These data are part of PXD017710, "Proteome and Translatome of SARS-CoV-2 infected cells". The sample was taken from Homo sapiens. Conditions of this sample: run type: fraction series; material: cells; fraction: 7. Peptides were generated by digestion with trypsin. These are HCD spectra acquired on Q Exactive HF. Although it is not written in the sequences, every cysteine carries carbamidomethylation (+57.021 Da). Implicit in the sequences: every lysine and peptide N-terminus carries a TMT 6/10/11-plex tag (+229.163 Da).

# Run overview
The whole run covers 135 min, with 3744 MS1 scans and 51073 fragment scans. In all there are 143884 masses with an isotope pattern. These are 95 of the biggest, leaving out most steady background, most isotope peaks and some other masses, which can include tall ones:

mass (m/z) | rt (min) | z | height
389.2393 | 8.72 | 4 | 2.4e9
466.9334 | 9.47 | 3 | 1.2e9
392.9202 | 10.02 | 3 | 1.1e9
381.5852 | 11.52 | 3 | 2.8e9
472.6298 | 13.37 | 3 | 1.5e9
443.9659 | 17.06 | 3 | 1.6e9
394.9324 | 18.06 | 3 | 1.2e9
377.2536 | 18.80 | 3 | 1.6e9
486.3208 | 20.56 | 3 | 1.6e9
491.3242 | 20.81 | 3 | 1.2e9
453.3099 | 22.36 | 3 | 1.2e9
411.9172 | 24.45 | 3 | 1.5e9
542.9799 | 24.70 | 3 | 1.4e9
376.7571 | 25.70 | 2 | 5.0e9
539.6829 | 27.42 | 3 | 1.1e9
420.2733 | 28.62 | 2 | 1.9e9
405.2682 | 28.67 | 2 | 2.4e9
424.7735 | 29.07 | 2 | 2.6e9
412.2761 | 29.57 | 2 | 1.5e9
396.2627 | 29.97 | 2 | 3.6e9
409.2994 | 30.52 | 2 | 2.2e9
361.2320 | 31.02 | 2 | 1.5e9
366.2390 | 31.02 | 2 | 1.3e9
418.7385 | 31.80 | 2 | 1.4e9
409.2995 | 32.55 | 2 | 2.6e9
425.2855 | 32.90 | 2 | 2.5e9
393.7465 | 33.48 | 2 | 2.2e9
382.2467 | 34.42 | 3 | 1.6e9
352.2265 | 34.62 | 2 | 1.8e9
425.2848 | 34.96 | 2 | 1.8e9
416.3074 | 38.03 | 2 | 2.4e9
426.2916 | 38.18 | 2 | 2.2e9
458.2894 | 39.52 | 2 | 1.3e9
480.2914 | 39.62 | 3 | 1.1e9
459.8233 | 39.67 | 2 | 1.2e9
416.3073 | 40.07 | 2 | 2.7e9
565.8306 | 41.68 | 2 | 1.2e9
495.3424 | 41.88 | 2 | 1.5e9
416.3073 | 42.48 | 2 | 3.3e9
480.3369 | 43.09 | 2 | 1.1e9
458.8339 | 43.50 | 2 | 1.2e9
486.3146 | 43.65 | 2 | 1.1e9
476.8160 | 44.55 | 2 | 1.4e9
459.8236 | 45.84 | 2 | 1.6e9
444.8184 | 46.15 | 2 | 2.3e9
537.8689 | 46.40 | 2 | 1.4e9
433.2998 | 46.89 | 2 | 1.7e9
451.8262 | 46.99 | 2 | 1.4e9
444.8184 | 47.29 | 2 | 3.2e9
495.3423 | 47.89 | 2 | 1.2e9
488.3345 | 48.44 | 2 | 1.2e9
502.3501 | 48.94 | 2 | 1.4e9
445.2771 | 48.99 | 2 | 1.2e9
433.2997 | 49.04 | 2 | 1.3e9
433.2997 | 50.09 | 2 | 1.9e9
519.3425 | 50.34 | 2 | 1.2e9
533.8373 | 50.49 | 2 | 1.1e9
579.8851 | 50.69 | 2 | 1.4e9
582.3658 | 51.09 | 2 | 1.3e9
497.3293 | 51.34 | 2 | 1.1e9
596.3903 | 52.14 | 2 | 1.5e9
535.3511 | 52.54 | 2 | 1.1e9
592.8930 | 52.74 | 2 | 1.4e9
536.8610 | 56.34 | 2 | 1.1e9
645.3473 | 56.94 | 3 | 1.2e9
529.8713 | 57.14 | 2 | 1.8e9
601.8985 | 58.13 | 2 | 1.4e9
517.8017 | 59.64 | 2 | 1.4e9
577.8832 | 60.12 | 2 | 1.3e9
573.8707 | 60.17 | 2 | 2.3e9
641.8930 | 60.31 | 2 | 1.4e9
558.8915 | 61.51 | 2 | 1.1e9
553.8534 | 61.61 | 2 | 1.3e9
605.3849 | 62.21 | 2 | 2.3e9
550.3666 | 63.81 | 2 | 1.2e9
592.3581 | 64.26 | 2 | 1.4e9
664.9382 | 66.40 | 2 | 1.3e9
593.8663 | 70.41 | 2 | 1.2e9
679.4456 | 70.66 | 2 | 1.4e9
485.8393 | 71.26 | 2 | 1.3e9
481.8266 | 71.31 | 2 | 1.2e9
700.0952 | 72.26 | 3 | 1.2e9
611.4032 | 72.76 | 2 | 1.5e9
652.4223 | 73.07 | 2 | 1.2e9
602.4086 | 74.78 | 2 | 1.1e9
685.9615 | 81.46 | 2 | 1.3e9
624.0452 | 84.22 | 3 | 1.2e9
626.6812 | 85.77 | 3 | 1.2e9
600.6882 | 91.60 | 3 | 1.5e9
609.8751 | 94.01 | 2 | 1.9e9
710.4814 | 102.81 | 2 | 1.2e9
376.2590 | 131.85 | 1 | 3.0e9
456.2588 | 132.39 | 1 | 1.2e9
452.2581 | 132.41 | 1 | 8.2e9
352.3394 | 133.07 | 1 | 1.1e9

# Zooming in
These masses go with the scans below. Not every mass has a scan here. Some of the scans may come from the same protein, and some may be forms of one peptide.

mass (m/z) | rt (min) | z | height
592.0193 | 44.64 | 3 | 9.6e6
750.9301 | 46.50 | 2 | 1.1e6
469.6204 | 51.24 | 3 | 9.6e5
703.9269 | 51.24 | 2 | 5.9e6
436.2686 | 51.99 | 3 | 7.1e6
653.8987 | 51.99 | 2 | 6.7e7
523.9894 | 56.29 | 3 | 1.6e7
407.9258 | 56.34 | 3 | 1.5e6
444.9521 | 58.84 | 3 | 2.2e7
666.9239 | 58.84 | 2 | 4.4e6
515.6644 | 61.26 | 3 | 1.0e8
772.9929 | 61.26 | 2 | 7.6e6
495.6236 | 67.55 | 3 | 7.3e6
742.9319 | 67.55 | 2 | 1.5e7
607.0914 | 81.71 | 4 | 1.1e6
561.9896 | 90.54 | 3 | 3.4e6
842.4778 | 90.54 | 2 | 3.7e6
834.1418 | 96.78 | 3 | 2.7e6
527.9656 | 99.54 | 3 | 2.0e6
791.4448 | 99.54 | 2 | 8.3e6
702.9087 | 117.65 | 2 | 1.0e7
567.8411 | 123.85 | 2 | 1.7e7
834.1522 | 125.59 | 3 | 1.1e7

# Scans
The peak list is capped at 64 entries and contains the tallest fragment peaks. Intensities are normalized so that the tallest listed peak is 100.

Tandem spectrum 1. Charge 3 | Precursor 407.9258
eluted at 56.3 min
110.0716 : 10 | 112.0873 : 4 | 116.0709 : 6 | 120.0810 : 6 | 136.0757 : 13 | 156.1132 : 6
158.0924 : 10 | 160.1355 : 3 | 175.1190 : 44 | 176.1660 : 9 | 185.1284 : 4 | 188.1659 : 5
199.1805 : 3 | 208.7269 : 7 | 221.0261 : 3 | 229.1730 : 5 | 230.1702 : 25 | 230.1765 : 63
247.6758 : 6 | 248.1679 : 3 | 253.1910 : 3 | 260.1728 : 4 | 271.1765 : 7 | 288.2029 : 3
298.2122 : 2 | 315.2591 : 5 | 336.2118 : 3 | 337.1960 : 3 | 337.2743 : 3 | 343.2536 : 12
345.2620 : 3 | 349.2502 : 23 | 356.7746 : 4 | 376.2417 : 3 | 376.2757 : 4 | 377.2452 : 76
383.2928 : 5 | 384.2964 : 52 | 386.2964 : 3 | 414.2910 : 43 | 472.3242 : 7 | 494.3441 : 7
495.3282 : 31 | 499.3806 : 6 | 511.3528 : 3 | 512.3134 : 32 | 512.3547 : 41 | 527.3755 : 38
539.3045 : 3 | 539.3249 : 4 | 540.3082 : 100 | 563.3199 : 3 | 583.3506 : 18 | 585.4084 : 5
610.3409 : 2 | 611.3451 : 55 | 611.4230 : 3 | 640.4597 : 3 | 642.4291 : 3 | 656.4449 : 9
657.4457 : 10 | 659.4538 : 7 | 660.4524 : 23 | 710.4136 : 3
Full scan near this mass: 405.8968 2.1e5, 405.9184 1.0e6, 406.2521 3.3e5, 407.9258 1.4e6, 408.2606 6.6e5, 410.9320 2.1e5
Fragment matches: no assignments
Peptide call: unidentified

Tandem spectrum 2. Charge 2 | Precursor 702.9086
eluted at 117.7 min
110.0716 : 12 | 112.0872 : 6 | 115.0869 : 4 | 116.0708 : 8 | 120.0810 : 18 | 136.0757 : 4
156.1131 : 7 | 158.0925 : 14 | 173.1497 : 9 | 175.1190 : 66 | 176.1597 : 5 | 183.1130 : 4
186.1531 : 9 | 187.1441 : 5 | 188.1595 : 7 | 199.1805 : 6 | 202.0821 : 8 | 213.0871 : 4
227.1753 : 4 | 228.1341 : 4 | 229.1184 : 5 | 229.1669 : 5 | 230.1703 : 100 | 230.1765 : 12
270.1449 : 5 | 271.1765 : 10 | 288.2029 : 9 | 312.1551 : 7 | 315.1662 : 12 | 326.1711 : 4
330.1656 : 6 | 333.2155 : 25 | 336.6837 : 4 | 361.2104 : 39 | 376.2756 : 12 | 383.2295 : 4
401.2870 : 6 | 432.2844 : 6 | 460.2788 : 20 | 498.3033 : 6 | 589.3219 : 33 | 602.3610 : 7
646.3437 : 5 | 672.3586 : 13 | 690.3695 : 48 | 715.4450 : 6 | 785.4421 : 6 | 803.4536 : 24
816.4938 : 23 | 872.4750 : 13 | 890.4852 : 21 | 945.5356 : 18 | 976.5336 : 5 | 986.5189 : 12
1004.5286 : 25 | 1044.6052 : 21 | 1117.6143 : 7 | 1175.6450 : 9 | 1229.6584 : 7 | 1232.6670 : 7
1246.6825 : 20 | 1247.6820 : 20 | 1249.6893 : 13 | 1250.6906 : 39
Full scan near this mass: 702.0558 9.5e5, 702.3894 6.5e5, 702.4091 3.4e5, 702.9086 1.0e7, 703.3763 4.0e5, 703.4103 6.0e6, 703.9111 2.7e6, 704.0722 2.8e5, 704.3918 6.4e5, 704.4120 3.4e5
Fragment matches:
m/z 175.1190: y1 +R
m/z 288.2029: y2 +L
m/z 401.2870: y3 +L
m/z 602.3610: y5 +SN
m/z 715.4450: y6 +L
m/z 816.4938: y7 +T
m/z 945.5356: y8 +E
m/z 1044.6052: y9 +V
m/z 361.2104: b1 +M
m/z 460.2788: b2 +V
m/z 589.3219: b3 +E
m/z 690.3695: b4 +T
m/z 803.4536: b5 +L
m/z 890.4852: b6 +S
m/z 1004.5286: b7 +N
m/z 1117.6143: b8 +L
m/z 158.0925: y1-17
m/z 271.1765: y2-17
m/z 498.3033: y4-17
m/z 672.3586: b4-18
m/z 785.4421: b5-18
m/z 872.4750: b6-18
m/z 986.5189: b7-18
m/z 333.2155: a1
m/z 432.2844: a2
m/z 976.5336: a7
m/z 199.1805: int(LL-28)
m/z 202.0821: int(SN)
m/z 227.1753: int(LL)
m/z 228.1341: int(NL)
m/z 229.1184: int(VE)
m/z 312.1551: int(VET-18)
m/z 315.1662: int(LSN)
m/z 330.1656: int(VET)
m/z 112.0872: immonium R-17
m/z 230.1703: intact tag
Peptide call: MVETLSNLLR
Chance of being right: 0.99

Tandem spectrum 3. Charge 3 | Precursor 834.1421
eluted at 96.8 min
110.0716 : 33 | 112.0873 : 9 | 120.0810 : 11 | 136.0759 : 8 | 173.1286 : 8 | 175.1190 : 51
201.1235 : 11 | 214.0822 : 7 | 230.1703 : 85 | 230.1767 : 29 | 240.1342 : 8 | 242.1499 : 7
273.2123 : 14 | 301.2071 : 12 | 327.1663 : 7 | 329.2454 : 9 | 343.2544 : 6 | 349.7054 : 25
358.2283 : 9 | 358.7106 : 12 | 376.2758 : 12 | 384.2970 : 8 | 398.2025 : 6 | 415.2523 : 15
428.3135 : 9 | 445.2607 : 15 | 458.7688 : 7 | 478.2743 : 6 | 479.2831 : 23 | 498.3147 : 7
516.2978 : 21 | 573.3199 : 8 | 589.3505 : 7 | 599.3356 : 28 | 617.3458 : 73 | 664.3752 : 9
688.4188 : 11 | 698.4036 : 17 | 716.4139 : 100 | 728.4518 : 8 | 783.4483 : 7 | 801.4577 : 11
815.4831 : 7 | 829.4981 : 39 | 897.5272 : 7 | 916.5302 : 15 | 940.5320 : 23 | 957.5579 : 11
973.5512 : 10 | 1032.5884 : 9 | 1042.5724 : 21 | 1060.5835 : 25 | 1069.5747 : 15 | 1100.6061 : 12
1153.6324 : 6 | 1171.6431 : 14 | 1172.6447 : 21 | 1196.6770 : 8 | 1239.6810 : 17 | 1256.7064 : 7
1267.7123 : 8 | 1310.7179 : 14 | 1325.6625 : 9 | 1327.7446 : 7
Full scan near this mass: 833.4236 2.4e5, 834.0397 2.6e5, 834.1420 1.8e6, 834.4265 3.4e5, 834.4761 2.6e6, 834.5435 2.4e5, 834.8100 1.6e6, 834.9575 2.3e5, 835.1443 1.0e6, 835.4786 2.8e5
Fragment matches:
m/z 175.1190: y1 +R
m/z 957.5579: y9
m/z 479.2831: y9^2
m/z 1256.7064: y12 +GLE
m/z 1327.7446: y13 +A
m/z 664.3752: y13^2
m/z 1100.6061: y23^2
m/z 301.2071: b1 +A
m/z 358.2283: b2 +G
m/z 445.2607: b3 +S
m/z 516.2978: b4 +A
m/z 617.3458: b5 +T
m/z 716.4139: b6 +V
m/z 829.4981: b7 +L
m/z 916.5302: b8 +S
m/z 973.5512: b9 +G
m/z 1060.5835: b10 +S
m/z 498.3147: y4-17
m/z 940.5320: y9-17
m/z 1069.5747: y10-17
m/z 1239.6810: y12-17
m/z 1310.7179: y13-17
m/z 599.3356: b5-18
m/z 698.4036: b6-18
m/z 1042.5724: b10-18
m/z 273.2123: a1
m/z 589.3505: a5
m/z 688.4188: a6
m/z 1032.5884: a10
m/z 173.1286: int(TV-28)
m/z 201.1235: int(TV)
m/z 242.1499: int(QL)
m/z 112.0873: immonium R-17
m/z 230.1703: intact tag
Peptide call: AGSATVLSGSIAGLEGGSQLALRR
Chance of being right: 0.99

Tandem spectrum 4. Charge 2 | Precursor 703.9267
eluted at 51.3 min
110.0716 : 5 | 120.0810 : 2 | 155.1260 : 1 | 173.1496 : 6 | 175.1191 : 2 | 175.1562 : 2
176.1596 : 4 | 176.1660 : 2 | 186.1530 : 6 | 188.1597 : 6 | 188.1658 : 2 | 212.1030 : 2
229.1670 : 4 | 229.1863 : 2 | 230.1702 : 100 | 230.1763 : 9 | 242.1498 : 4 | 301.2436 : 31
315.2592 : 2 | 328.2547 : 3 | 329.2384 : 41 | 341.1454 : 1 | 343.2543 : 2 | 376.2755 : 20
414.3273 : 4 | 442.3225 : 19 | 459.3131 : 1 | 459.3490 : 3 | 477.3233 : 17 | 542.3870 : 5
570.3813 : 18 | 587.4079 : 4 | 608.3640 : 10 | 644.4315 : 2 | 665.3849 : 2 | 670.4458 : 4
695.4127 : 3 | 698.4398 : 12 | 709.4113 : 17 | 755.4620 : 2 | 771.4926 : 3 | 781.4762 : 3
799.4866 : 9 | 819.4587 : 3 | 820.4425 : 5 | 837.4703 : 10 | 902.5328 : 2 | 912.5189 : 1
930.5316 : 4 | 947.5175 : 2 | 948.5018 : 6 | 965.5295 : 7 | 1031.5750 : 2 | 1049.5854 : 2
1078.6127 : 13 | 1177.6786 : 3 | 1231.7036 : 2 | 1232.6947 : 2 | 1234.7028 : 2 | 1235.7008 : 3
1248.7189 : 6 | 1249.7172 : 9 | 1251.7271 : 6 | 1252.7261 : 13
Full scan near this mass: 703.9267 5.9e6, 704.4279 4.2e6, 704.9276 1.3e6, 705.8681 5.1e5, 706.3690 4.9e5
Fragment matches:
m/z 376.2755: y1 +K
m/z 477.3233: y2 +T
m/z 608.3640: y3 +M
m/z 709.4113: y4 +T
m/z 837.4703: y5 +Q
m/z 965.5295: y6 +Q
m/z 1078.6127: y7 +L
m/z 329.2384: b1 +V
m/z 442.3225: b2 +L
m/z 570.3813: b3 +Q
m/z 698.4398: b4 +Q
m/z 799.4866: b5 +T
m/z 930.5316: b6 +M
m/z 1031.5750: b7 +T
m/z 459.3131: y2-18
m/z 819.4587: y5-18
m/z 820.4425: y5-17
m/z 947.5175: y6-18
m/z 948.5018: y6-17
m/z 781.4762: b5-18
m/z 912.5189: b6-18
m/z 301.2436: a1
m/z 414.3273: a2
m/z 542.3870: a3
m/z 670.4458: a4
m/z 771.4926: a5
m/z 902.5328: a6
m/z 695.4127: parent-17^2
m/z 242.1498: int(LQ)
m/z 230.1702: intact tag
Peptide call: VLQQTMTK
Chance of being right: 0.99

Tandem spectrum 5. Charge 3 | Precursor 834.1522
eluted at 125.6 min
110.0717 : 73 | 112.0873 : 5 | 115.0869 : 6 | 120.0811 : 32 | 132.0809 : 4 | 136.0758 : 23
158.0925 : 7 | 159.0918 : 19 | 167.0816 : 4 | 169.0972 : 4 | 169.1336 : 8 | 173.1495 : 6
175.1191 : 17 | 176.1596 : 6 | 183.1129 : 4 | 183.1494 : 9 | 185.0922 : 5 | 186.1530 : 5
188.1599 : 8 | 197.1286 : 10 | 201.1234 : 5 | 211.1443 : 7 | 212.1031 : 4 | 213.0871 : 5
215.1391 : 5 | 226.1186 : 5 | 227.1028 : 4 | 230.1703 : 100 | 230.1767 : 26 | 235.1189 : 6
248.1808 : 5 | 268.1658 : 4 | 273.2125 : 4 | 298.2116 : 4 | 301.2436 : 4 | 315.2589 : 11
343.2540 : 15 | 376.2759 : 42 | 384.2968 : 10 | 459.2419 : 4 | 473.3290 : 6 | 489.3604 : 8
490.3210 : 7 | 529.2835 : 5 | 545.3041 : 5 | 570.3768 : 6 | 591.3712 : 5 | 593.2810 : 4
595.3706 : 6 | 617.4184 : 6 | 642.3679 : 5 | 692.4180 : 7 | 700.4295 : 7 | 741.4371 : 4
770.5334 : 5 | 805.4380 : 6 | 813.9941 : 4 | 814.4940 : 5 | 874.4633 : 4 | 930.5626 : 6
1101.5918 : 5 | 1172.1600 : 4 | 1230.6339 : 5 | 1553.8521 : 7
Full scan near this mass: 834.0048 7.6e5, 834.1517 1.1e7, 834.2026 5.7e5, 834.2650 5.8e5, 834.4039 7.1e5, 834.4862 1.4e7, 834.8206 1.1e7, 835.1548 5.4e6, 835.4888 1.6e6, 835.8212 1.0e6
Fragment matches:
m/z 175.1191: y1 +R
m/z 545.3041: y4 +EQI
m/z 874.4633: y7 +LSE
m/z 1101.5918: y9 +VQ
m/z 1230.6339: y10 +E
m/z 1553.8521: y13 +PLI
m/z 343.2540: b1 +L
m/z 490.3210: b2 +F
m/z 591.3712: b3 +T
m/z 692.4180: b4 +T
m/z 700.4295: b10^2
m/z 813.9941: b12^2 +VQ
m/z 158.0925: y1-17
m/z 930.5626: b6-17
m/z 315.2589: a1
m/z 112.0873: immonium R-17
m/z 120.0811: immonium F
m/z 230.1703: intact tag
m/z 814.4940: b12^2+i
Peptide call: LFTTVRPLIEVQLSEEQIR
Chance of being right: 0.99

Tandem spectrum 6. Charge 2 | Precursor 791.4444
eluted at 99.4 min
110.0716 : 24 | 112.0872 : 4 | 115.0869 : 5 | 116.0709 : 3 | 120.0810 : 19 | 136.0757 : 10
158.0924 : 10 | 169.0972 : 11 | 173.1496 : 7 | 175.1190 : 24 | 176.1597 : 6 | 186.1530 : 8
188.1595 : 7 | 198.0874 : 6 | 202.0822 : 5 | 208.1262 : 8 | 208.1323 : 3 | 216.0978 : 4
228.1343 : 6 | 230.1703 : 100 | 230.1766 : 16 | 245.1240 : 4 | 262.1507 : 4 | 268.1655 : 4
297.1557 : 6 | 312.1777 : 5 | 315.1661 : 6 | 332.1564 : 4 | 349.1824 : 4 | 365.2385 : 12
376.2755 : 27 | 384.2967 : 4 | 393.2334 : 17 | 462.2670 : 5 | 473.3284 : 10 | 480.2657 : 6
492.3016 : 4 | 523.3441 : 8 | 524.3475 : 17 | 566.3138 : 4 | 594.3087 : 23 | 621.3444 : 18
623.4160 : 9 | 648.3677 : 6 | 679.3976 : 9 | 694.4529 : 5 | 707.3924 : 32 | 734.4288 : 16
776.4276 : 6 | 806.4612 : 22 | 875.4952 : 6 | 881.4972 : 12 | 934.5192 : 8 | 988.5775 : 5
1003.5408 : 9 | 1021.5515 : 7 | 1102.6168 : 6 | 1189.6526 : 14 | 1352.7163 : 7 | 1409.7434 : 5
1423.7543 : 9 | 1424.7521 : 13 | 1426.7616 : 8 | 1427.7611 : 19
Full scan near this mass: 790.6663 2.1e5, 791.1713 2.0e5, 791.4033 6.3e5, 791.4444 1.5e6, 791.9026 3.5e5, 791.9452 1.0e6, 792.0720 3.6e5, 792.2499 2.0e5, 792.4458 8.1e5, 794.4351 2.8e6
Fragment matches:
m/z 175.1190: y1 +R
m/z 262.1507: y2 +S
m/z 349.1824: y3 +S
m/z 462.2670: y4 +L
m/z 648.3677: y6 +SV
m/z 776.4276: y7 +Q
m/z 875.4952: y8 +V
m/z 988.5775: y9 +L
m/z 1102.6168: y10 +N
m/z 1189.6526: y11 +S
m/z 393.2334: b1 +Y
m/z 480.2657: b2 +S
m/z 594.3087: b3 +N
m/z 707.3924: b4 +L
m/z 806.4612: b5 +V
m/z 934.5192: b6 +Q
m/z 1021.5515: b7 +S
m/z 158.0924: y1-17
m/z 245.1240: y2-17
m/z 332.1564: y3-17
m/z 1003.5408: b7-18
m/z 365.2385: a1
m/z 566.3138: a3
m/z 679.3976: a4
m/z 297.1557: int(SNL-18)
m/z 315.1661: int(SNL)
m/z 112.0872: immonium R-17
m/z 136.0757: immonium Y
m/z 230.1703: intact tag
Peptide call: YSNLVQSVLSSR
Chance of being right: 0.99

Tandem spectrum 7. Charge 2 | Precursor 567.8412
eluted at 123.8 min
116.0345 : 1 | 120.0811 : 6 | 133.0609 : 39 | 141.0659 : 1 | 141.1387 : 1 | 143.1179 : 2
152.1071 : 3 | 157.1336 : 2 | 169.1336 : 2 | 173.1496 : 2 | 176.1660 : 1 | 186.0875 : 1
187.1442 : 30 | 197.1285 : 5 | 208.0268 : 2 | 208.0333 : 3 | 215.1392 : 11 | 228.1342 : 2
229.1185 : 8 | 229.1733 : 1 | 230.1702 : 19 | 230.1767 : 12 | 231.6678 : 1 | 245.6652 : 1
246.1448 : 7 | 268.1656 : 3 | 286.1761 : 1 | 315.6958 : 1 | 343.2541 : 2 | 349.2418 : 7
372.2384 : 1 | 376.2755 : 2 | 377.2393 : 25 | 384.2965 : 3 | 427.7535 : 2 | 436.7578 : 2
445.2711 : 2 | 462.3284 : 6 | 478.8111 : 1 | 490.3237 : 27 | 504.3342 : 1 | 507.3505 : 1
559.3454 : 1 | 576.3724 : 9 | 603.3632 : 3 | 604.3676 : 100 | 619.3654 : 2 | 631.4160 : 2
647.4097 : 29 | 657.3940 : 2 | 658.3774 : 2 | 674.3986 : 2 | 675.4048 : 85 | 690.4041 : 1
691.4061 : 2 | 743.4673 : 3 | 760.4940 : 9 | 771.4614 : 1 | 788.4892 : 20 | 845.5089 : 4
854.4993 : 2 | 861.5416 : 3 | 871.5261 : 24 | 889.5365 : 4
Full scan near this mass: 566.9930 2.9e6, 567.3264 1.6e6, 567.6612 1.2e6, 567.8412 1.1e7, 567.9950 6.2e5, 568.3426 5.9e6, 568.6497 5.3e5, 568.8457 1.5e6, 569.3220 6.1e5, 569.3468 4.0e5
Fragment matches:
m/z 133.0609: y1 +N
m/z 246.1448: y2 +L
m/z 377.2393: b1 +F
m/z 490.3237: b2 +L
m/z 604.3676: b3 +N
m/z 675.4048: b4 +A
m/z 788.4892: b5 +L
m/z 889.5365: b6 +T
m/z 116.0345: y1-17
m/z 228.1342: y2-18
m/z 229.1185: y2-17
m/z 657.3940: b4-18
m/z 658.3774: b4-17
m/z 771.4614: b5-17
m/z 871.5261: b6-18
m/z 349.2418: a1
m/z 462.3284: a2
m/z 576.3724: a3
m/z 647.4097: a4
m/z 760.4940: a5
m/z 861.5416: a6
m/z 186.0875: int(NA)
m/z 187.1442: int(LT-28)
m/z 197.1285: int(LT-18)
m/z 215.1392: int(LT)
m/z 268.1656: int(ALT-18)
m/z 286.1761: int(ALT)
m/z 120.0811: immonium F
m/z 230.1702: intact tag
Peptide call: FLNALTLN
Chance of being right: 0.99

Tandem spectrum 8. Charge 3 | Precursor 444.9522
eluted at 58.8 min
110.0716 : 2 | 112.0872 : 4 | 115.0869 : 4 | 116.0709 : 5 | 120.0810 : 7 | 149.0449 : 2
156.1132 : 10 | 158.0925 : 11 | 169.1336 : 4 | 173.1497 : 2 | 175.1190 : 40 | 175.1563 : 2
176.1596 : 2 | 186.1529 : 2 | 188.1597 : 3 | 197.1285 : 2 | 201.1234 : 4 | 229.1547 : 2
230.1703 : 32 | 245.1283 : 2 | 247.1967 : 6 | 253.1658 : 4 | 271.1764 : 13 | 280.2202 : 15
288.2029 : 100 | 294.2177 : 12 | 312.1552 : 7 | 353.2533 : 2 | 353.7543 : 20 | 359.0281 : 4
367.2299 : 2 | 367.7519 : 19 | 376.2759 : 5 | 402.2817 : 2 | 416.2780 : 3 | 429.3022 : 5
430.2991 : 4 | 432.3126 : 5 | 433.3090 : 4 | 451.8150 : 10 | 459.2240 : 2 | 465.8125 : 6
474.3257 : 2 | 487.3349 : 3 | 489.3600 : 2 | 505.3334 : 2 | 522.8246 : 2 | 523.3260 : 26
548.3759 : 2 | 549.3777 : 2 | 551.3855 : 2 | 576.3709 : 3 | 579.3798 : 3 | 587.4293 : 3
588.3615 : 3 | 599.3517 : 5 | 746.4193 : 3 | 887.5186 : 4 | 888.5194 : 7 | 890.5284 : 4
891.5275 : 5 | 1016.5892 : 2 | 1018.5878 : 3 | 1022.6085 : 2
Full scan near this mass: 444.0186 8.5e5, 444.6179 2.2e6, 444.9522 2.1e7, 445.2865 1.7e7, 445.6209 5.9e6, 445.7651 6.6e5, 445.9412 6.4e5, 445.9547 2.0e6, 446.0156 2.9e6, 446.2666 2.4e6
Fragment matches:
m/z 175.1190: y1 +R
m/z 288.2029: y2 +L
m/z 599.3517: y5 +PVD
m/z 746.4193: y6 +F
m/z 587.4293: b1 +K
m/z 294.2177: b1^2
m/z 367.7519: b2^2 +F
m/z 416.2780: b3^2 +P
m/z 465.8125: b4^2 +V
m/z 523.3260: b5^2 +D
m/z 158.0925: y1-17
m/z 271.1764: y2-17
m/z 169.1336: int(PV-28)
m/z 197.1285: int(PV)
m/z 245.1283: int(FP)
m/z 312.1552: int(PVD)
m/z 459.2240: int(FPVD)
m/z 112.0872: immonium R-17
m/z 120.0810: immonium F
m/z 230.1703: intact tag
Peptide call: KFPVDLR
Chance of being right: 0.99

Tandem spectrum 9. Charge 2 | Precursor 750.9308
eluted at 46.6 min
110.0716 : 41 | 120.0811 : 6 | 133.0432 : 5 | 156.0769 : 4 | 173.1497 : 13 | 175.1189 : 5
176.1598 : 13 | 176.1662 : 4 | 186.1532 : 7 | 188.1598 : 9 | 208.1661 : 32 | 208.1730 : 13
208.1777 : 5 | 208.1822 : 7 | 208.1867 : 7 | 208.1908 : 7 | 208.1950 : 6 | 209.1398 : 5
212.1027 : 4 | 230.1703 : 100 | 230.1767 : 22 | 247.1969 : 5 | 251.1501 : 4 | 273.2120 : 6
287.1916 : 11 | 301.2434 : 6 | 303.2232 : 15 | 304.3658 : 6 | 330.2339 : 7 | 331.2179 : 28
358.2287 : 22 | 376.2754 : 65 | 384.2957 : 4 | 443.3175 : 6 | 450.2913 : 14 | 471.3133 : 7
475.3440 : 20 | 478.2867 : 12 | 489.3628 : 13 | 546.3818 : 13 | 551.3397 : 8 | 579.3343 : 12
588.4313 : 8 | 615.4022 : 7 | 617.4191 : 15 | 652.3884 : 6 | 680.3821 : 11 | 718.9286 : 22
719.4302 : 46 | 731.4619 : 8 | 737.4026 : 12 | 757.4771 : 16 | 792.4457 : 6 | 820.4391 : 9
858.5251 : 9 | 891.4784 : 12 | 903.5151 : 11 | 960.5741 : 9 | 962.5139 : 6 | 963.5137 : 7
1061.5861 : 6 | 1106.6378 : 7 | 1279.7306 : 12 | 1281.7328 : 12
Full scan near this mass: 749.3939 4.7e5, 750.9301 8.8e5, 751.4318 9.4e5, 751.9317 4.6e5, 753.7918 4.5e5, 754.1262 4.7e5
Fragment matches:
m/z 376.2754: y1 +K
m/z 475.3440: y2 +V
m/z 546.3818: y3 +A
m/z 617.4191: y4 +A
m/z 331.2179: b1 +T
m/z 478.2867: b2 +F
m/z 579.3343: b3 +T
m/z 680.3821: b4 +T
m/z 737.4026: b5 +G
m/z 757.4771: y6-64
m/z 858.5251: y7-64
m/z 1106.6378: y9-64
m/z 820.4391: b6-64
m/z 891.4784: b7-64
m/z 962.5139: b8-64
m/z 1061.5861: b9-64
m/z 303.2232: a1
m/z 450.2913: a2
m/z 551.3397: a3
m/z 652.3884: a4
m/z 718.9286: parent-64^2
m/z 120.0811: immonium F
m/z 230.1703: intact tag
m/z 963.5137: b8-64+i
Peptide call: TFTTGM[+15.9949]AAVK
Chance of being right: 0.99

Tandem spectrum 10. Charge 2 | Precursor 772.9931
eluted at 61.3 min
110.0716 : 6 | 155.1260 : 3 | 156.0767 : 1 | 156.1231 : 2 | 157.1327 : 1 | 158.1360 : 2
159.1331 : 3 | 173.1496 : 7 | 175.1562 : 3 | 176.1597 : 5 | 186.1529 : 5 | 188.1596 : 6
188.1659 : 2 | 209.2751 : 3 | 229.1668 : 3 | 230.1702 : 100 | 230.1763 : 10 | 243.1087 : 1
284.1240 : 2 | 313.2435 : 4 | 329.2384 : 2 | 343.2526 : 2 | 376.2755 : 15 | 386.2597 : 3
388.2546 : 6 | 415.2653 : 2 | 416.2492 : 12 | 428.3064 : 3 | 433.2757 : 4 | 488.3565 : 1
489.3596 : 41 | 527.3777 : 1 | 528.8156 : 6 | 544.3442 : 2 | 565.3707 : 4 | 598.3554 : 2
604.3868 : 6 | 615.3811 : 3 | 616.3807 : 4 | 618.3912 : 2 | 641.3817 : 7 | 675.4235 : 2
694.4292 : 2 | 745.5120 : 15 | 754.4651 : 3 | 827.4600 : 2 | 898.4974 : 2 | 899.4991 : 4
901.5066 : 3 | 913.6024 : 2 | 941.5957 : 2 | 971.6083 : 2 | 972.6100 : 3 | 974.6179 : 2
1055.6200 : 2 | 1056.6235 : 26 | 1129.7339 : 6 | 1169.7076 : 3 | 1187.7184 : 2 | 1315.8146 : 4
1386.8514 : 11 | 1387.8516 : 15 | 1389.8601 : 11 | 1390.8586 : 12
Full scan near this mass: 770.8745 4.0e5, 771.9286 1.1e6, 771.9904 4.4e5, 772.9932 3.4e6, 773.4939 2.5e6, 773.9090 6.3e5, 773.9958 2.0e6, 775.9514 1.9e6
Fragment matches:
m/z 376.2755: y1 +K
m/z 489.3596: y2 +L
m/z 604.3868: y3 +D
m/z 675.4235: y4 +A
m/z 1129.7339: y6 +KP
m/z 565.3707: y6^2
m/z 416.2492: b1 +W
m/z 941.5957: b4 +KPA
m/z 1056.6235: b5 +D
m/z 528.8156: b5^2
m/z 1169.7076: b6 +L
m/z 754.4651: y5-18
m/z 388.2546: a1
m/z 745.5120: a2
m/z 913.6024: a4
m/z 284.1240: int(PAD)
m/z 641.3817: int(KPAD)
m/z 230.1702: intact tag
Peptide call: WKPADLK
Chance of being right: 0.95

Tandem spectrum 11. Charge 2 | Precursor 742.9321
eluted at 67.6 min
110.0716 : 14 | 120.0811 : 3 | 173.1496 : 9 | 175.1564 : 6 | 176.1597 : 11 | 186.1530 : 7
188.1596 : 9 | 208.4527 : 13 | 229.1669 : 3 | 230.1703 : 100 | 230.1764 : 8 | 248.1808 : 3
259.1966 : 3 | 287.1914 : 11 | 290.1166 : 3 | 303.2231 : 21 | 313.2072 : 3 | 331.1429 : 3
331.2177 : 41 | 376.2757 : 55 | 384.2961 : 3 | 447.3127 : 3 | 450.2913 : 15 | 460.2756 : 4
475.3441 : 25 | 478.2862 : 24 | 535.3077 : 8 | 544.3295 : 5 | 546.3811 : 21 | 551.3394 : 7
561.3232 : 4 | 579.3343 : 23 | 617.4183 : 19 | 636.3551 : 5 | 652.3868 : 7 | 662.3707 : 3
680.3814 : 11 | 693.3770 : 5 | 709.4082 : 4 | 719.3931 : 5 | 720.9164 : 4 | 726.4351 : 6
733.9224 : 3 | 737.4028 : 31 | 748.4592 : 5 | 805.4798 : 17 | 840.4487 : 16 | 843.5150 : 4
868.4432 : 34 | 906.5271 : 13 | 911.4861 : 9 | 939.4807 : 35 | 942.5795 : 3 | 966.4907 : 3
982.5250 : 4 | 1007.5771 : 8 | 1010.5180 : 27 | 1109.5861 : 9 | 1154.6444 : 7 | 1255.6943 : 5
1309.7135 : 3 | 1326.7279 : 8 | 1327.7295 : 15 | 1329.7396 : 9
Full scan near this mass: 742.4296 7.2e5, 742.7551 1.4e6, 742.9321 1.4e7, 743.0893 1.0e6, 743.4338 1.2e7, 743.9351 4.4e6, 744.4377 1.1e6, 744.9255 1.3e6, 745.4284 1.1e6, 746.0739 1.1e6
Relative to scan 9, the neutral mass is about 16.00 Da lighter. The peaks in common include scan 9's b2, b3, b4, b5, y1, y2, y3 and y4.
Fragment matches:
m/z 376.2757: y1 +K
m/z 475.3441: y2 +V
m/z 546.3811: y3 +A
m/z 617.4183: y4 +A
m/z 748.4592: y5 +M
m/z 805.4798: y6 +G
m/z 906.5271: y7 +T
m/z 1007.5771: y8 +T
m/z 1154.6444: y9 +F
m/z 331.2177: b1 +T
m/z 478.2862: b2 +F
m/z 579.3343: b3 +T
m/z 680.3814: b4 +T
m/z 737.4028: b5 +G
m/z 868.4432: b6 +M
m/z 939.4807: b7 +A
m/z 1010.5180: b8 +A
m/z 1109.5861: b9 +V
m/z 460.2756: b2-18
m/z 561.3232: b3-18
m/z 662.3707: b4-18
m/z 719.3931: b5-18
m/z 303.2231: a1
m/z 450.2913: a2
m/z 551.3394: a3
m/z 652.3868: a4
m/z 709.4082: a5
m/z 840.4487: a6
m/z 911.4861: a7
m/z 982.5250: a8
m/z 733.9224: parent-18^2
m/z 290.1166: int(TGM)
m/z 331.1429: int(GMAA)
m/z 120.0811: immonium F
m/z 230.1703: intact tag
Peptide call: TFTTGMAAVK
Chance of being right: 0.99

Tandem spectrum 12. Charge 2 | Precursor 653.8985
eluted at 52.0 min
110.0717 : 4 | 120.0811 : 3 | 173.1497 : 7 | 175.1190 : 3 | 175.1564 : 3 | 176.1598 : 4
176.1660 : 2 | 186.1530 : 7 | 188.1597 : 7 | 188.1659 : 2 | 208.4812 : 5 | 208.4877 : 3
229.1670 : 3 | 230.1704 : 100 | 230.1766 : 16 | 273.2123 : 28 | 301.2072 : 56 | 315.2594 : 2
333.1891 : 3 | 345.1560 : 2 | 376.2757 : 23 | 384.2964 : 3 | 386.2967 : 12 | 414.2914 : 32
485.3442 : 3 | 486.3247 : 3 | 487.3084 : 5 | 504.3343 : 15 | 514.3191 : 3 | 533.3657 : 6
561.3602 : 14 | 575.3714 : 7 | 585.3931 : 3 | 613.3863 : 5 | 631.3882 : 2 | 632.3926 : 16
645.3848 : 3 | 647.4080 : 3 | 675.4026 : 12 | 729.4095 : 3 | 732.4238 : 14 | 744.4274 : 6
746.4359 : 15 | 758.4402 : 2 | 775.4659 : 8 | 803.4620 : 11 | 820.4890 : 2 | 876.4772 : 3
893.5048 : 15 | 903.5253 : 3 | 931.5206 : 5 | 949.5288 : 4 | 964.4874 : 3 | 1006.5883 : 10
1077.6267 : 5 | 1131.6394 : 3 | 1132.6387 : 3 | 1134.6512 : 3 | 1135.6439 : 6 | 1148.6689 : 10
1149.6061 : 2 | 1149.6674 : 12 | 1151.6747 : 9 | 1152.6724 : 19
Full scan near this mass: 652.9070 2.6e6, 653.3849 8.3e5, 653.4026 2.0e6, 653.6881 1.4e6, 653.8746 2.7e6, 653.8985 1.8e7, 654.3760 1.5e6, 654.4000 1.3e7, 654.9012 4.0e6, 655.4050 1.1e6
Fragment matches:
m/z 376.2757: y1 +K
m/z 504.3343: y2 +Q
m/z 575.3714: y3 +A
m/z 632.3926: y4 +G
m/z 746.4359: y5 +N
m/z 893.5048: y6 +F
m/z 1006.5883: y7 +L
m/z 301.2072: b1 +A
m/z 414.2914: b2 +L
m/z 561.3602: b3 +F
m/z 675.4026: b4 +N
m/z 732.4238: b5 +G
m/z 803.4620: b6 +A
m/z 931.5206: b7 +Q
m/z 486.3247: y2-18
m/z 487.3084: y2-17
m/z 729.4095: y5-17
m/z 876.4772: y6-17
m/z 273.2123: a1
m/z 386.2967: a2
m/z 533.3657: a3
m/z 647.4080: a4
m/z 775.4659: a6
m/z 903.5253: a7
m/z 645.3848: parent-17^2
m/z 120.0811: immonium F
m/z 230.1704: intact tag
Peptide call: ALFNGAQK
Chance of being right: 0.99

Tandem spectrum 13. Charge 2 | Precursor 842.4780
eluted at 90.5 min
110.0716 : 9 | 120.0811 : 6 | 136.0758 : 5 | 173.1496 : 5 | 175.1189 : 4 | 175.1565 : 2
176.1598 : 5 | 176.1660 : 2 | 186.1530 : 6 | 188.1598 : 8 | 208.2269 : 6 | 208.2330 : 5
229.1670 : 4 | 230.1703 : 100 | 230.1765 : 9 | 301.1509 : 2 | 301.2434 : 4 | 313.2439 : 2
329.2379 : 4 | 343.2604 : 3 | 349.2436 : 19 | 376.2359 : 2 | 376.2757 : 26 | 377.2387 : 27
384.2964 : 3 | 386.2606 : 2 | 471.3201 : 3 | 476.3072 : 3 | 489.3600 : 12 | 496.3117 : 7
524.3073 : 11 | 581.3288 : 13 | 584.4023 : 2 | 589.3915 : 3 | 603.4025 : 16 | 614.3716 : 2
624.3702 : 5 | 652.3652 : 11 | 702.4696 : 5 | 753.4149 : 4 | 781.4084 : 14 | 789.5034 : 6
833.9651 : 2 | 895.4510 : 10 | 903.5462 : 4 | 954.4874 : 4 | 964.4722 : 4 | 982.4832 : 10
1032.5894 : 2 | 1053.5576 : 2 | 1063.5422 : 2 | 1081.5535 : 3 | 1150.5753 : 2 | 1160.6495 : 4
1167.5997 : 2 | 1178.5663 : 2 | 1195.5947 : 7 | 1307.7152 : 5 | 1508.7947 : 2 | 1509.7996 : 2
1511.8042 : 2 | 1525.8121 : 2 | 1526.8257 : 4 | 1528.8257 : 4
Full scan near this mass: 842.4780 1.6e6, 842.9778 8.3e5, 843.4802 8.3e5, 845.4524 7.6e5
Fragment matches:
m/z 376.2757: y1 +K
m/z 489.3600: y2 +L
m/z 603.4025: y3 +N
m/z 702.4696: y4 +V
m/z 789.5034: y5 +S
m/z 903.5462: y6 +N
m/z 1032.5894: y7 +E
m/z 1160.6495: y9 +GA
m/z 1307.7152: y10 +F
m/z 377.2387: b1 +F
m/z 524.3073: b2 +F
m/z 581.3288: b3 +G
m/z 652.3652: b4 +A
m/z 781.4084: b5 +E
m/z 895.4510: b6 +N
m/z 982.4832: b7 +S
m/z 1081.5535: b8 +V
m/z 1195.5947: b9 +N
m/z 964.4722: b7-18
m/z 1063.5422: b8-18
m/z 1178.5663: b9-17
m/z 349.2436: a1
m/z 496.3117: a2
m/z 624.3702: a4
m/z 753.4149: a5
m/z 954.4874: a7
m/z 1053.5576: a8
m/z 1167.5997: a9
m/z 833.9651: parent-17^2
m/z 301.1509: int(NSV)
m/z 120.0811: immonium F
m/z 230.1703: intact tag
Peptide call: FFGAENSVNLK
Chance of being right: 0.99

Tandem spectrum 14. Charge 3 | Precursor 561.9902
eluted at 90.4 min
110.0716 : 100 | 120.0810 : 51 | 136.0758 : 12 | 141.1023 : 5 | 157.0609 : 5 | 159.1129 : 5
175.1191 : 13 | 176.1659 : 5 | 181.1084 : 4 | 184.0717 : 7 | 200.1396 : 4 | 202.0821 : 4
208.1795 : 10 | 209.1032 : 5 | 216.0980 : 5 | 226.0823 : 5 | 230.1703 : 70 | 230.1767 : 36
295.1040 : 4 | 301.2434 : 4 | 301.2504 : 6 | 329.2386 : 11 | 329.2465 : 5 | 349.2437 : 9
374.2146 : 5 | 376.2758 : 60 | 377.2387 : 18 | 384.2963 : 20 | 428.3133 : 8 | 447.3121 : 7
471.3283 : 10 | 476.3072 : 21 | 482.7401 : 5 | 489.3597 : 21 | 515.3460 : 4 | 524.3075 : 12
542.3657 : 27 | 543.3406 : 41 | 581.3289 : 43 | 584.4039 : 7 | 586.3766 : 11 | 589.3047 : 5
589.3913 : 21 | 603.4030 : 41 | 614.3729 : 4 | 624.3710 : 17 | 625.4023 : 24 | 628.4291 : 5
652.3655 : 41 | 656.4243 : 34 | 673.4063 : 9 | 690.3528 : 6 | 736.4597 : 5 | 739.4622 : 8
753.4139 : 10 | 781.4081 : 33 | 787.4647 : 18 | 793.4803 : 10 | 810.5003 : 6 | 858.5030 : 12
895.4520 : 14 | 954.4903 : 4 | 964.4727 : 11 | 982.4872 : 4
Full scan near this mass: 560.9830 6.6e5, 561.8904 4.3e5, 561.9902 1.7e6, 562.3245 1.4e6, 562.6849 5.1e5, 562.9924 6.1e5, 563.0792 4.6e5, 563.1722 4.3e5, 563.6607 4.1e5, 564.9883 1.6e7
The same neutral mass as scan 13, in a different charge state and at about the same time. Shared peaks include that scan's b3, b4, b5, b6, b7, y1, y2 and y3.
Fragment matches:
m/z 376.2758: y1 +K
m/z 489.3597: y2 +L
m/z 603.4030: y3 +N
m/z 377.2387: b1 +F
m/z 524.3075: b2 +F
m/z 581.3289: b3 +G
m/z 652.3655: b4 +A
m/z 781.4081: b5 +E
m/z 895.4520: b6 +N
m/z 982.4872: b7 +S
m/z 586.3766: y3-17
m/z 964.4727: b7-18
m/z 349.2437: a1
m/z 624.3710: a4
m/z 753.4139: a5
m/z 954.4903: a7
m/z 120.0810: immonium F
m/z 230.1703: intact tag
Peptide call: FFGAENSVNLK
Chance of being right: 0.99

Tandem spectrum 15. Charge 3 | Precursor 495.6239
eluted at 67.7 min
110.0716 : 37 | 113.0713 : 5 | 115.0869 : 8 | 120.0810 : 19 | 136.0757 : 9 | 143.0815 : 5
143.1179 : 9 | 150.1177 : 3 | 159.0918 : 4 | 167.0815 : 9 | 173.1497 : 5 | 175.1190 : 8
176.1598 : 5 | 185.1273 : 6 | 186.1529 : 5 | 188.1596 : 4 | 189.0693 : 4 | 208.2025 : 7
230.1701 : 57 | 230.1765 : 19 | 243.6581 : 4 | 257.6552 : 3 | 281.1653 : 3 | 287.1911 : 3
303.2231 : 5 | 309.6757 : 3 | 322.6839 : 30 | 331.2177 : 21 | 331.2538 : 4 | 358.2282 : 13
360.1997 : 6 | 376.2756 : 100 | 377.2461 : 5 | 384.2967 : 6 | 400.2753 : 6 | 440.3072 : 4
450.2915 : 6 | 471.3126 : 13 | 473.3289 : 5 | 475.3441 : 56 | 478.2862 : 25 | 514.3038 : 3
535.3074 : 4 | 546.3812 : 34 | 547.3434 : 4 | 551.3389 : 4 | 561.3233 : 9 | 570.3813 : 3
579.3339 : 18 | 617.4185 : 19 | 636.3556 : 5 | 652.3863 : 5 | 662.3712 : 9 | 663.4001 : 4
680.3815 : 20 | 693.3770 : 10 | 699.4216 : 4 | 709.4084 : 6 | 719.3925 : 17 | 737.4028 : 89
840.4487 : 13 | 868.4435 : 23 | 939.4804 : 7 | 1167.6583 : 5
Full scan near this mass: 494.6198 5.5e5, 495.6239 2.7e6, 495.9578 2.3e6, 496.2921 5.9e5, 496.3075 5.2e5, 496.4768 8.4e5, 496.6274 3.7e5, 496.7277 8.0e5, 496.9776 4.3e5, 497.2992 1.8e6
Same neutral mass as scan 11, at another charge and at about the same time. Recurring here: scan 11's b4, b5, b6, b7, y1, y2, y3 and y4.
Fragment matches:
m/z 376.2756: y1 +K
m/z 475.3441: y2 +V
m/z 546.3812: y3 +A
m/z 617.4185: y4 +A
m/z 331.2177: b1 +T
m/z 478.2862: b2 +F
m/z 579.3339: b3 +T
m/z 680.3815: b4 +T
m/z 737.4028: b5 +G
m/z 868.4435: b6 +M
m/z 939.4804: b7 +A
m/z 561.3233: b3-18
m/z 662.3712: b4-18
m/z 719.3925: b5-18
m/z 303.2231: a1
m/z 450.2915: a2
m/z 551.3389: a3
m/z 652.3863: a4
m/z 709.4084: a5
m/z 840.4487: a6
m/z 115.0869: int(AA-28)
m/z 143.0815: int(AA)
m/z 189.0693: int(GM)
m/z 120.0810: immonium F
m/z 230.1701: intact tag
Peptide call: TFTTGMAAVK
Chance of being right: 0.99

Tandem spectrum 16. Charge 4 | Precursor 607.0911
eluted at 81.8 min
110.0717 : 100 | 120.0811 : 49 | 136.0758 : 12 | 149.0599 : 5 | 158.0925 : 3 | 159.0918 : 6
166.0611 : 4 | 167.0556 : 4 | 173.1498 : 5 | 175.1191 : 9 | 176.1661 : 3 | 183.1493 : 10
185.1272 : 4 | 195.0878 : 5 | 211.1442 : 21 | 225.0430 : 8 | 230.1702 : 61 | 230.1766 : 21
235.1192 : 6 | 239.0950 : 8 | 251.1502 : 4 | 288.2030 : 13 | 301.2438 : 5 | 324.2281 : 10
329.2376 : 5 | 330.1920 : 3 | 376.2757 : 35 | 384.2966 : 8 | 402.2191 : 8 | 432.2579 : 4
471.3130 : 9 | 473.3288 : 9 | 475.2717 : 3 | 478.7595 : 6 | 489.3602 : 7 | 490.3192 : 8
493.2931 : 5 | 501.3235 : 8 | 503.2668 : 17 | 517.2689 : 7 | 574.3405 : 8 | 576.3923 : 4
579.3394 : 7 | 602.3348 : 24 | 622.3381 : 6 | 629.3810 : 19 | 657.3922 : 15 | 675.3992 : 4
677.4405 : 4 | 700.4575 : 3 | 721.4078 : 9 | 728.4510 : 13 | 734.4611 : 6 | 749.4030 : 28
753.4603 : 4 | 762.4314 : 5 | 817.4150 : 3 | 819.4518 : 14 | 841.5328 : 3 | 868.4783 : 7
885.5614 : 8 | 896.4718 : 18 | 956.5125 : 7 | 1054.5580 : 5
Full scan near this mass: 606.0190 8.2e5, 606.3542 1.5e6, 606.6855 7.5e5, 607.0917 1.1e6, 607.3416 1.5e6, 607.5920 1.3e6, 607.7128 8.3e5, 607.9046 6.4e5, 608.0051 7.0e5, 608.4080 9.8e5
Fragment matches:
m/z 376.2757: y1 +K
m/z 490.3192: y2 +N
m/z 675.3992: y4 +GQ
m/z 762.4314: y5 +S
m/z 819.4518: y6 +G
m/z 956.5125: y7 +H
m/z 478.7595: y7^2
m/z 402.2191: b2 +GD
m/z 503.2668: b3 +T
m/z 602.3348: b4 +V
m/z 749.4030: b5 +F
m/z 896.4718: b6 +F
m/z 517.2689: b7^2 +H
m/z 622.3381: b9^2 +PL
m/z 657.3922: y4-18
m/z 475.2717: a3
m/z 574.3405: a4
m/z 721.4078: a5
m/z 868.4783: a6
m/z 183.1493: int(PL-28)
m/z 195.0878: int(HG)
m/z 211.1442: int(PL)
m/z 235.1192: int(HP)
m/z 251.1502: int(IH)
m/z 324.2281: int(PLL)
m/z 110.0717: immonium H
m/z 120.0811: immonium F
m/z 230.1702: intact tag
Peptide call: GDTVFFHPLLIHGSGQNK
Chance of being right: 0.99

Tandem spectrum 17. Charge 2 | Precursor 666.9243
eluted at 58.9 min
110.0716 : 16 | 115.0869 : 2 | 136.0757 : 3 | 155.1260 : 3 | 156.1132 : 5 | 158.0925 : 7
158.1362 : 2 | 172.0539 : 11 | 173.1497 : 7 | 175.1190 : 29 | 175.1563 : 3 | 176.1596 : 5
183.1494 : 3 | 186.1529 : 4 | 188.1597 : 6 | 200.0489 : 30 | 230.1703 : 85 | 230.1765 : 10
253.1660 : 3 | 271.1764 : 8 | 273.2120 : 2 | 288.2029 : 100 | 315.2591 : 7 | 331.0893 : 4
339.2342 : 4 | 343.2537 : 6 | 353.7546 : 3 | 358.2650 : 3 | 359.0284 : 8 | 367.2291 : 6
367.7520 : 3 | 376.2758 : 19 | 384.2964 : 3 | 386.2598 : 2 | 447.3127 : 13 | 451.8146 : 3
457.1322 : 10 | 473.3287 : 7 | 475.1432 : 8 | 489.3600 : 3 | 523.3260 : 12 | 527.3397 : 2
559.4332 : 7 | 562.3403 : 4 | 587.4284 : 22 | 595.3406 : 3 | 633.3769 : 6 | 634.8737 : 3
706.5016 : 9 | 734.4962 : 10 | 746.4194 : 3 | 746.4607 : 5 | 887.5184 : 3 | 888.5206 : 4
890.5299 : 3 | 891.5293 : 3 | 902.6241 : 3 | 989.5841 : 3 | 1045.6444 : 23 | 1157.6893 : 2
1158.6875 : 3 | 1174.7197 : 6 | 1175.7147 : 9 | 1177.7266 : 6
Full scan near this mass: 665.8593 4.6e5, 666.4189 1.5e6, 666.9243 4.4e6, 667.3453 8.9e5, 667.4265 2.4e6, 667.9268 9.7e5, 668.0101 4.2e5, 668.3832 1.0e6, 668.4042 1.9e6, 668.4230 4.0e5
The same neutral mass as scan 8, in a different charge state and at about the same time. Shared peaks include that scan's b1, b5^2, y1, y2 and y6.
Fragment matches:
m/z 175.1190: y1 +R
m/z 288.2029: y2 +L
m/z 746.4194: y6
m/z 587.4284: b1 +K
m/z 734.4962: b2 +F
m/z 1045.6444: b5 +PVD
m/z 523.3260: b5^2
m/z 158.0925: y1-17
m/z 271.1764: y2-17
m/z 559.4332: a1
m/z 706.5016: a2
m/z 230.1703: intact tag
Peptide call: KFPVDLR
Chance of being right: 0.85

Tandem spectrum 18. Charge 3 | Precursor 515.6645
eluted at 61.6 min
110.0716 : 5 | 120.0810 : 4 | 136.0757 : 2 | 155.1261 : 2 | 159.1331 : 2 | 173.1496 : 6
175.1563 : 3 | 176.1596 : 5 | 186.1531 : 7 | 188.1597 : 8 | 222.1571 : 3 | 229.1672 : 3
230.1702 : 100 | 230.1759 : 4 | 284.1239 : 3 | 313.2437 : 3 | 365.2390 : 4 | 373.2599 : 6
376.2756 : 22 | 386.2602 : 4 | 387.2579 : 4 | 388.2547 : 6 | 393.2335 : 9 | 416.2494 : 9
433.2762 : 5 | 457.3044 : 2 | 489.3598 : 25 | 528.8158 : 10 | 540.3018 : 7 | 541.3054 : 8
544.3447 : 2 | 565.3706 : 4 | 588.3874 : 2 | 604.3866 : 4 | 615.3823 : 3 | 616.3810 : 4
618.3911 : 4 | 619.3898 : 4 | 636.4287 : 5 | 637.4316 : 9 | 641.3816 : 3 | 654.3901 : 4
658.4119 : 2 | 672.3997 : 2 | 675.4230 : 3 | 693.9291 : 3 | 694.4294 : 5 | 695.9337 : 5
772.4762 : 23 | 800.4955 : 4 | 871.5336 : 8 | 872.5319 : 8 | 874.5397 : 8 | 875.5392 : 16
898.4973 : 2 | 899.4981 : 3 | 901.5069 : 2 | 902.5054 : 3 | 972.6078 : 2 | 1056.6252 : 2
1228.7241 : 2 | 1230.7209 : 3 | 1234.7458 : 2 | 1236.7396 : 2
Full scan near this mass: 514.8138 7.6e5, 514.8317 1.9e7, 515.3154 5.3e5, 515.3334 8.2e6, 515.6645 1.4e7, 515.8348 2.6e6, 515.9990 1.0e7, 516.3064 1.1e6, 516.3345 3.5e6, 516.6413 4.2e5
The same neutral mass as scan 10, in a different charge state and at about the same time. The peaks in common include that scan's b1, b5, b5^2, y1, y2, y3, y4 and y6^2.
Fragment matches:
m/z 376.2756: y1 +K
m/z 489.3598: y2 +L
m/z 604.3866: y3 +D
m/z 675.4230: y4 +A
m/z 772.4762: y5 +P
m/z 565.3706: y6^2 +K
m/z 416.2494: b1 +W
m/z 387.2579: b2^2 +K
m/z 1056.6252: b5 +PAD
m/z 528.8158: b5^2
m/z 388.2547: a1
m/z 284.1239: int(PAD)
m/z 641.3816: int(KPAD)
m/z 230.1702: intact tag
Peptide call: WKPADLK
Chance of being right: 0.99

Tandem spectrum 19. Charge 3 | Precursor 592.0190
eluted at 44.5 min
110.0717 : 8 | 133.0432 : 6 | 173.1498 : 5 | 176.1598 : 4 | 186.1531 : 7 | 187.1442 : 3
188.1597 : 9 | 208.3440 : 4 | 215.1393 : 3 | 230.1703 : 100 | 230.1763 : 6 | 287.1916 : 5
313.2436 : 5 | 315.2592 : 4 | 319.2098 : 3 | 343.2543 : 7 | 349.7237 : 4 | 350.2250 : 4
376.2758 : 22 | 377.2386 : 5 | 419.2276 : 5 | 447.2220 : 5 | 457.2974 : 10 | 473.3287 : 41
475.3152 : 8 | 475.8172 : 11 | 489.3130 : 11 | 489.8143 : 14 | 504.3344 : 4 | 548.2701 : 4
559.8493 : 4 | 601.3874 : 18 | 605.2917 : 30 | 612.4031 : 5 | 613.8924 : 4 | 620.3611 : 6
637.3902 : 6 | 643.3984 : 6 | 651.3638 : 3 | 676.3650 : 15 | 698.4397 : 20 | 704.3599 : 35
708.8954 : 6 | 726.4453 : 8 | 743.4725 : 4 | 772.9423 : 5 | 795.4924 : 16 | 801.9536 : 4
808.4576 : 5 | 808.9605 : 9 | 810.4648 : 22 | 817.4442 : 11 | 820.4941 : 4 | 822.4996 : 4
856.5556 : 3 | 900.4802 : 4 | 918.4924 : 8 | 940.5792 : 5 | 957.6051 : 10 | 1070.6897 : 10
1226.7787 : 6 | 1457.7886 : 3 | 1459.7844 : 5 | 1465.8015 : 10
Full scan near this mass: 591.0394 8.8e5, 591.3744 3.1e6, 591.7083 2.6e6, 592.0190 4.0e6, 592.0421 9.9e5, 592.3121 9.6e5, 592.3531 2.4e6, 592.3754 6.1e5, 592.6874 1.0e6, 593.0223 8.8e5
Fragment matches:
m/z 376.2758: y1 +K
m/z 473.3287: y2 +P
m/z 743.4725: y4 +NR
m/z 856.5556: y5 +L
m/z 957.6051: y6 +T
m/z 1070.6897: y7 +I
m/z 1226.7787: y9 +GV
m/z 613.8924: y9^2
m/z 287.1916: b1 +G
m/z 447.2220: b2 +C
m/z 548.2701: b3 +T
m/z 605.2917: b4 +G
m/z 704.3599: b5 +V
m/z 817.4442: b6 +I
m/z 918.4924: b7 +T
m/z 651.3638: b10^2 +LNR
m/z 612.4031: y3-17
m/z 726.4453: y4-17
m/z 940.5792: y6-17
m/z 900.4802: b7-18
m/z 419.2276: a2
m/z 676.3650: a5
m/z 133.0432: immonium C(cam)
m/z 230.1703: intact tag
Peptide call: GCTGVITLNRPK
Chance of being right: 0.99
Looks chimeric with: LNYKPPPQK, charge 3, m/z 591.37; its peaks: b2 457.2974, y2 504.3344, y3 601.3874, b3 620.3611, y4 698.4397, y5 795.4924

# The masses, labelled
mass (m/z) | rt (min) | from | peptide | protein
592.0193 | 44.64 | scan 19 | GCTGVITLNRPK | HIBCH
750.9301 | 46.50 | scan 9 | TFTTGM[+15.9949]AAVK | MYO18A
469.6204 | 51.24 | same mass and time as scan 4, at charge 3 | VLQQTMTK | MGME1
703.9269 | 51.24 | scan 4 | VLQQTMTK | MGME1
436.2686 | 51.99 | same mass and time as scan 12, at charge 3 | ALFNGAQK | SEC61A1 (or a close relative)
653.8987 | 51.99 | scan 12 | ALFNGAQK | SEC61A1 (or a close relative)
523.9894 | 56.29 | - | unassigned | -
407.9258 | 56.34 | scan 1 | unassigned | -
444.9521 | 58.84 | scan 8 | KFPVDLR | MYO18A
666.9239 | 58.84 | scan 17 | KFPVDLR | MYO18A
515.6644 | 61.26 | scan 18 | WKPADLK | HIBCH
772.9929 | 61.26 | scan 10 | WKPADLK | HIBCH
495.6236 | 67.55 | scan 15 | TFTTGMAAVK | MYO18A
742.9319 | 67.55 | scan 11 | TFTTGMAAVK | MYO18A
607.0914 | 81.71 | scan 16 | GDTVFFHPLLIHGSGQNK | PHYH
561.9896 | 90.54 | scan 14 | FFGAENSVNLK | PHYH
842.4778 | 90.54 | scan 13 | FFGAENSVNLK | PHYH
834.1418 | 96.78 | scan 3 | AGSATVLSGSIAGLEGGSQLALRR | MYO18A
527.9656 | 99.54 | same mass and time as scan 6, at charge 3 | YSNLVQSVLSSR | MGME1
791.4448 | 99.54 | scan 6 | YSNLVQSVLSSR | MGME1
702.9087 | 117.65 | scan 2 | MVETLSNLLR | LIG1
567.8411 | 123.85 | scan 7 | FLNALTLN | HIBCH
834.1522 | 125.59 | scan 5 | LFTTVRPLIEVQLSEEQIR | MYO18A

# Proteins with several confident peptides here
- Scans 3, 5, 8, 9, 11, 15 and 17: 4 peptides of Unconventional myosin-XVIIIa (MYO18A, Q92614). These scans cover residues 200-206, 978-1001, 1008-1017 and 1239-1257 of its 2054 residues.
- Scans 4 and 6: 2 peptides of Mitochondrial genome maintenance exonuclease 1 (MGME1, Q9BQP7). These scans cover residues 52-63 and 136-143 of its 344 residues.
- Scans 7, 10, 18 and 19: 3 peptides of 3-hydroxyisobutyryl-CoA hydrolase, mitochondrial (HIBCH, Q6NVY1). These scans cover residues 44-63 and 359-365 of its 386 residues.
- Scans 13, 14 and 16: 2 peptides of Phytanoyl-CoA dioxygenase, peroxisomal (PHYH, O14832). These scans cover residues 253-270 and 311-321 of its 338 residues.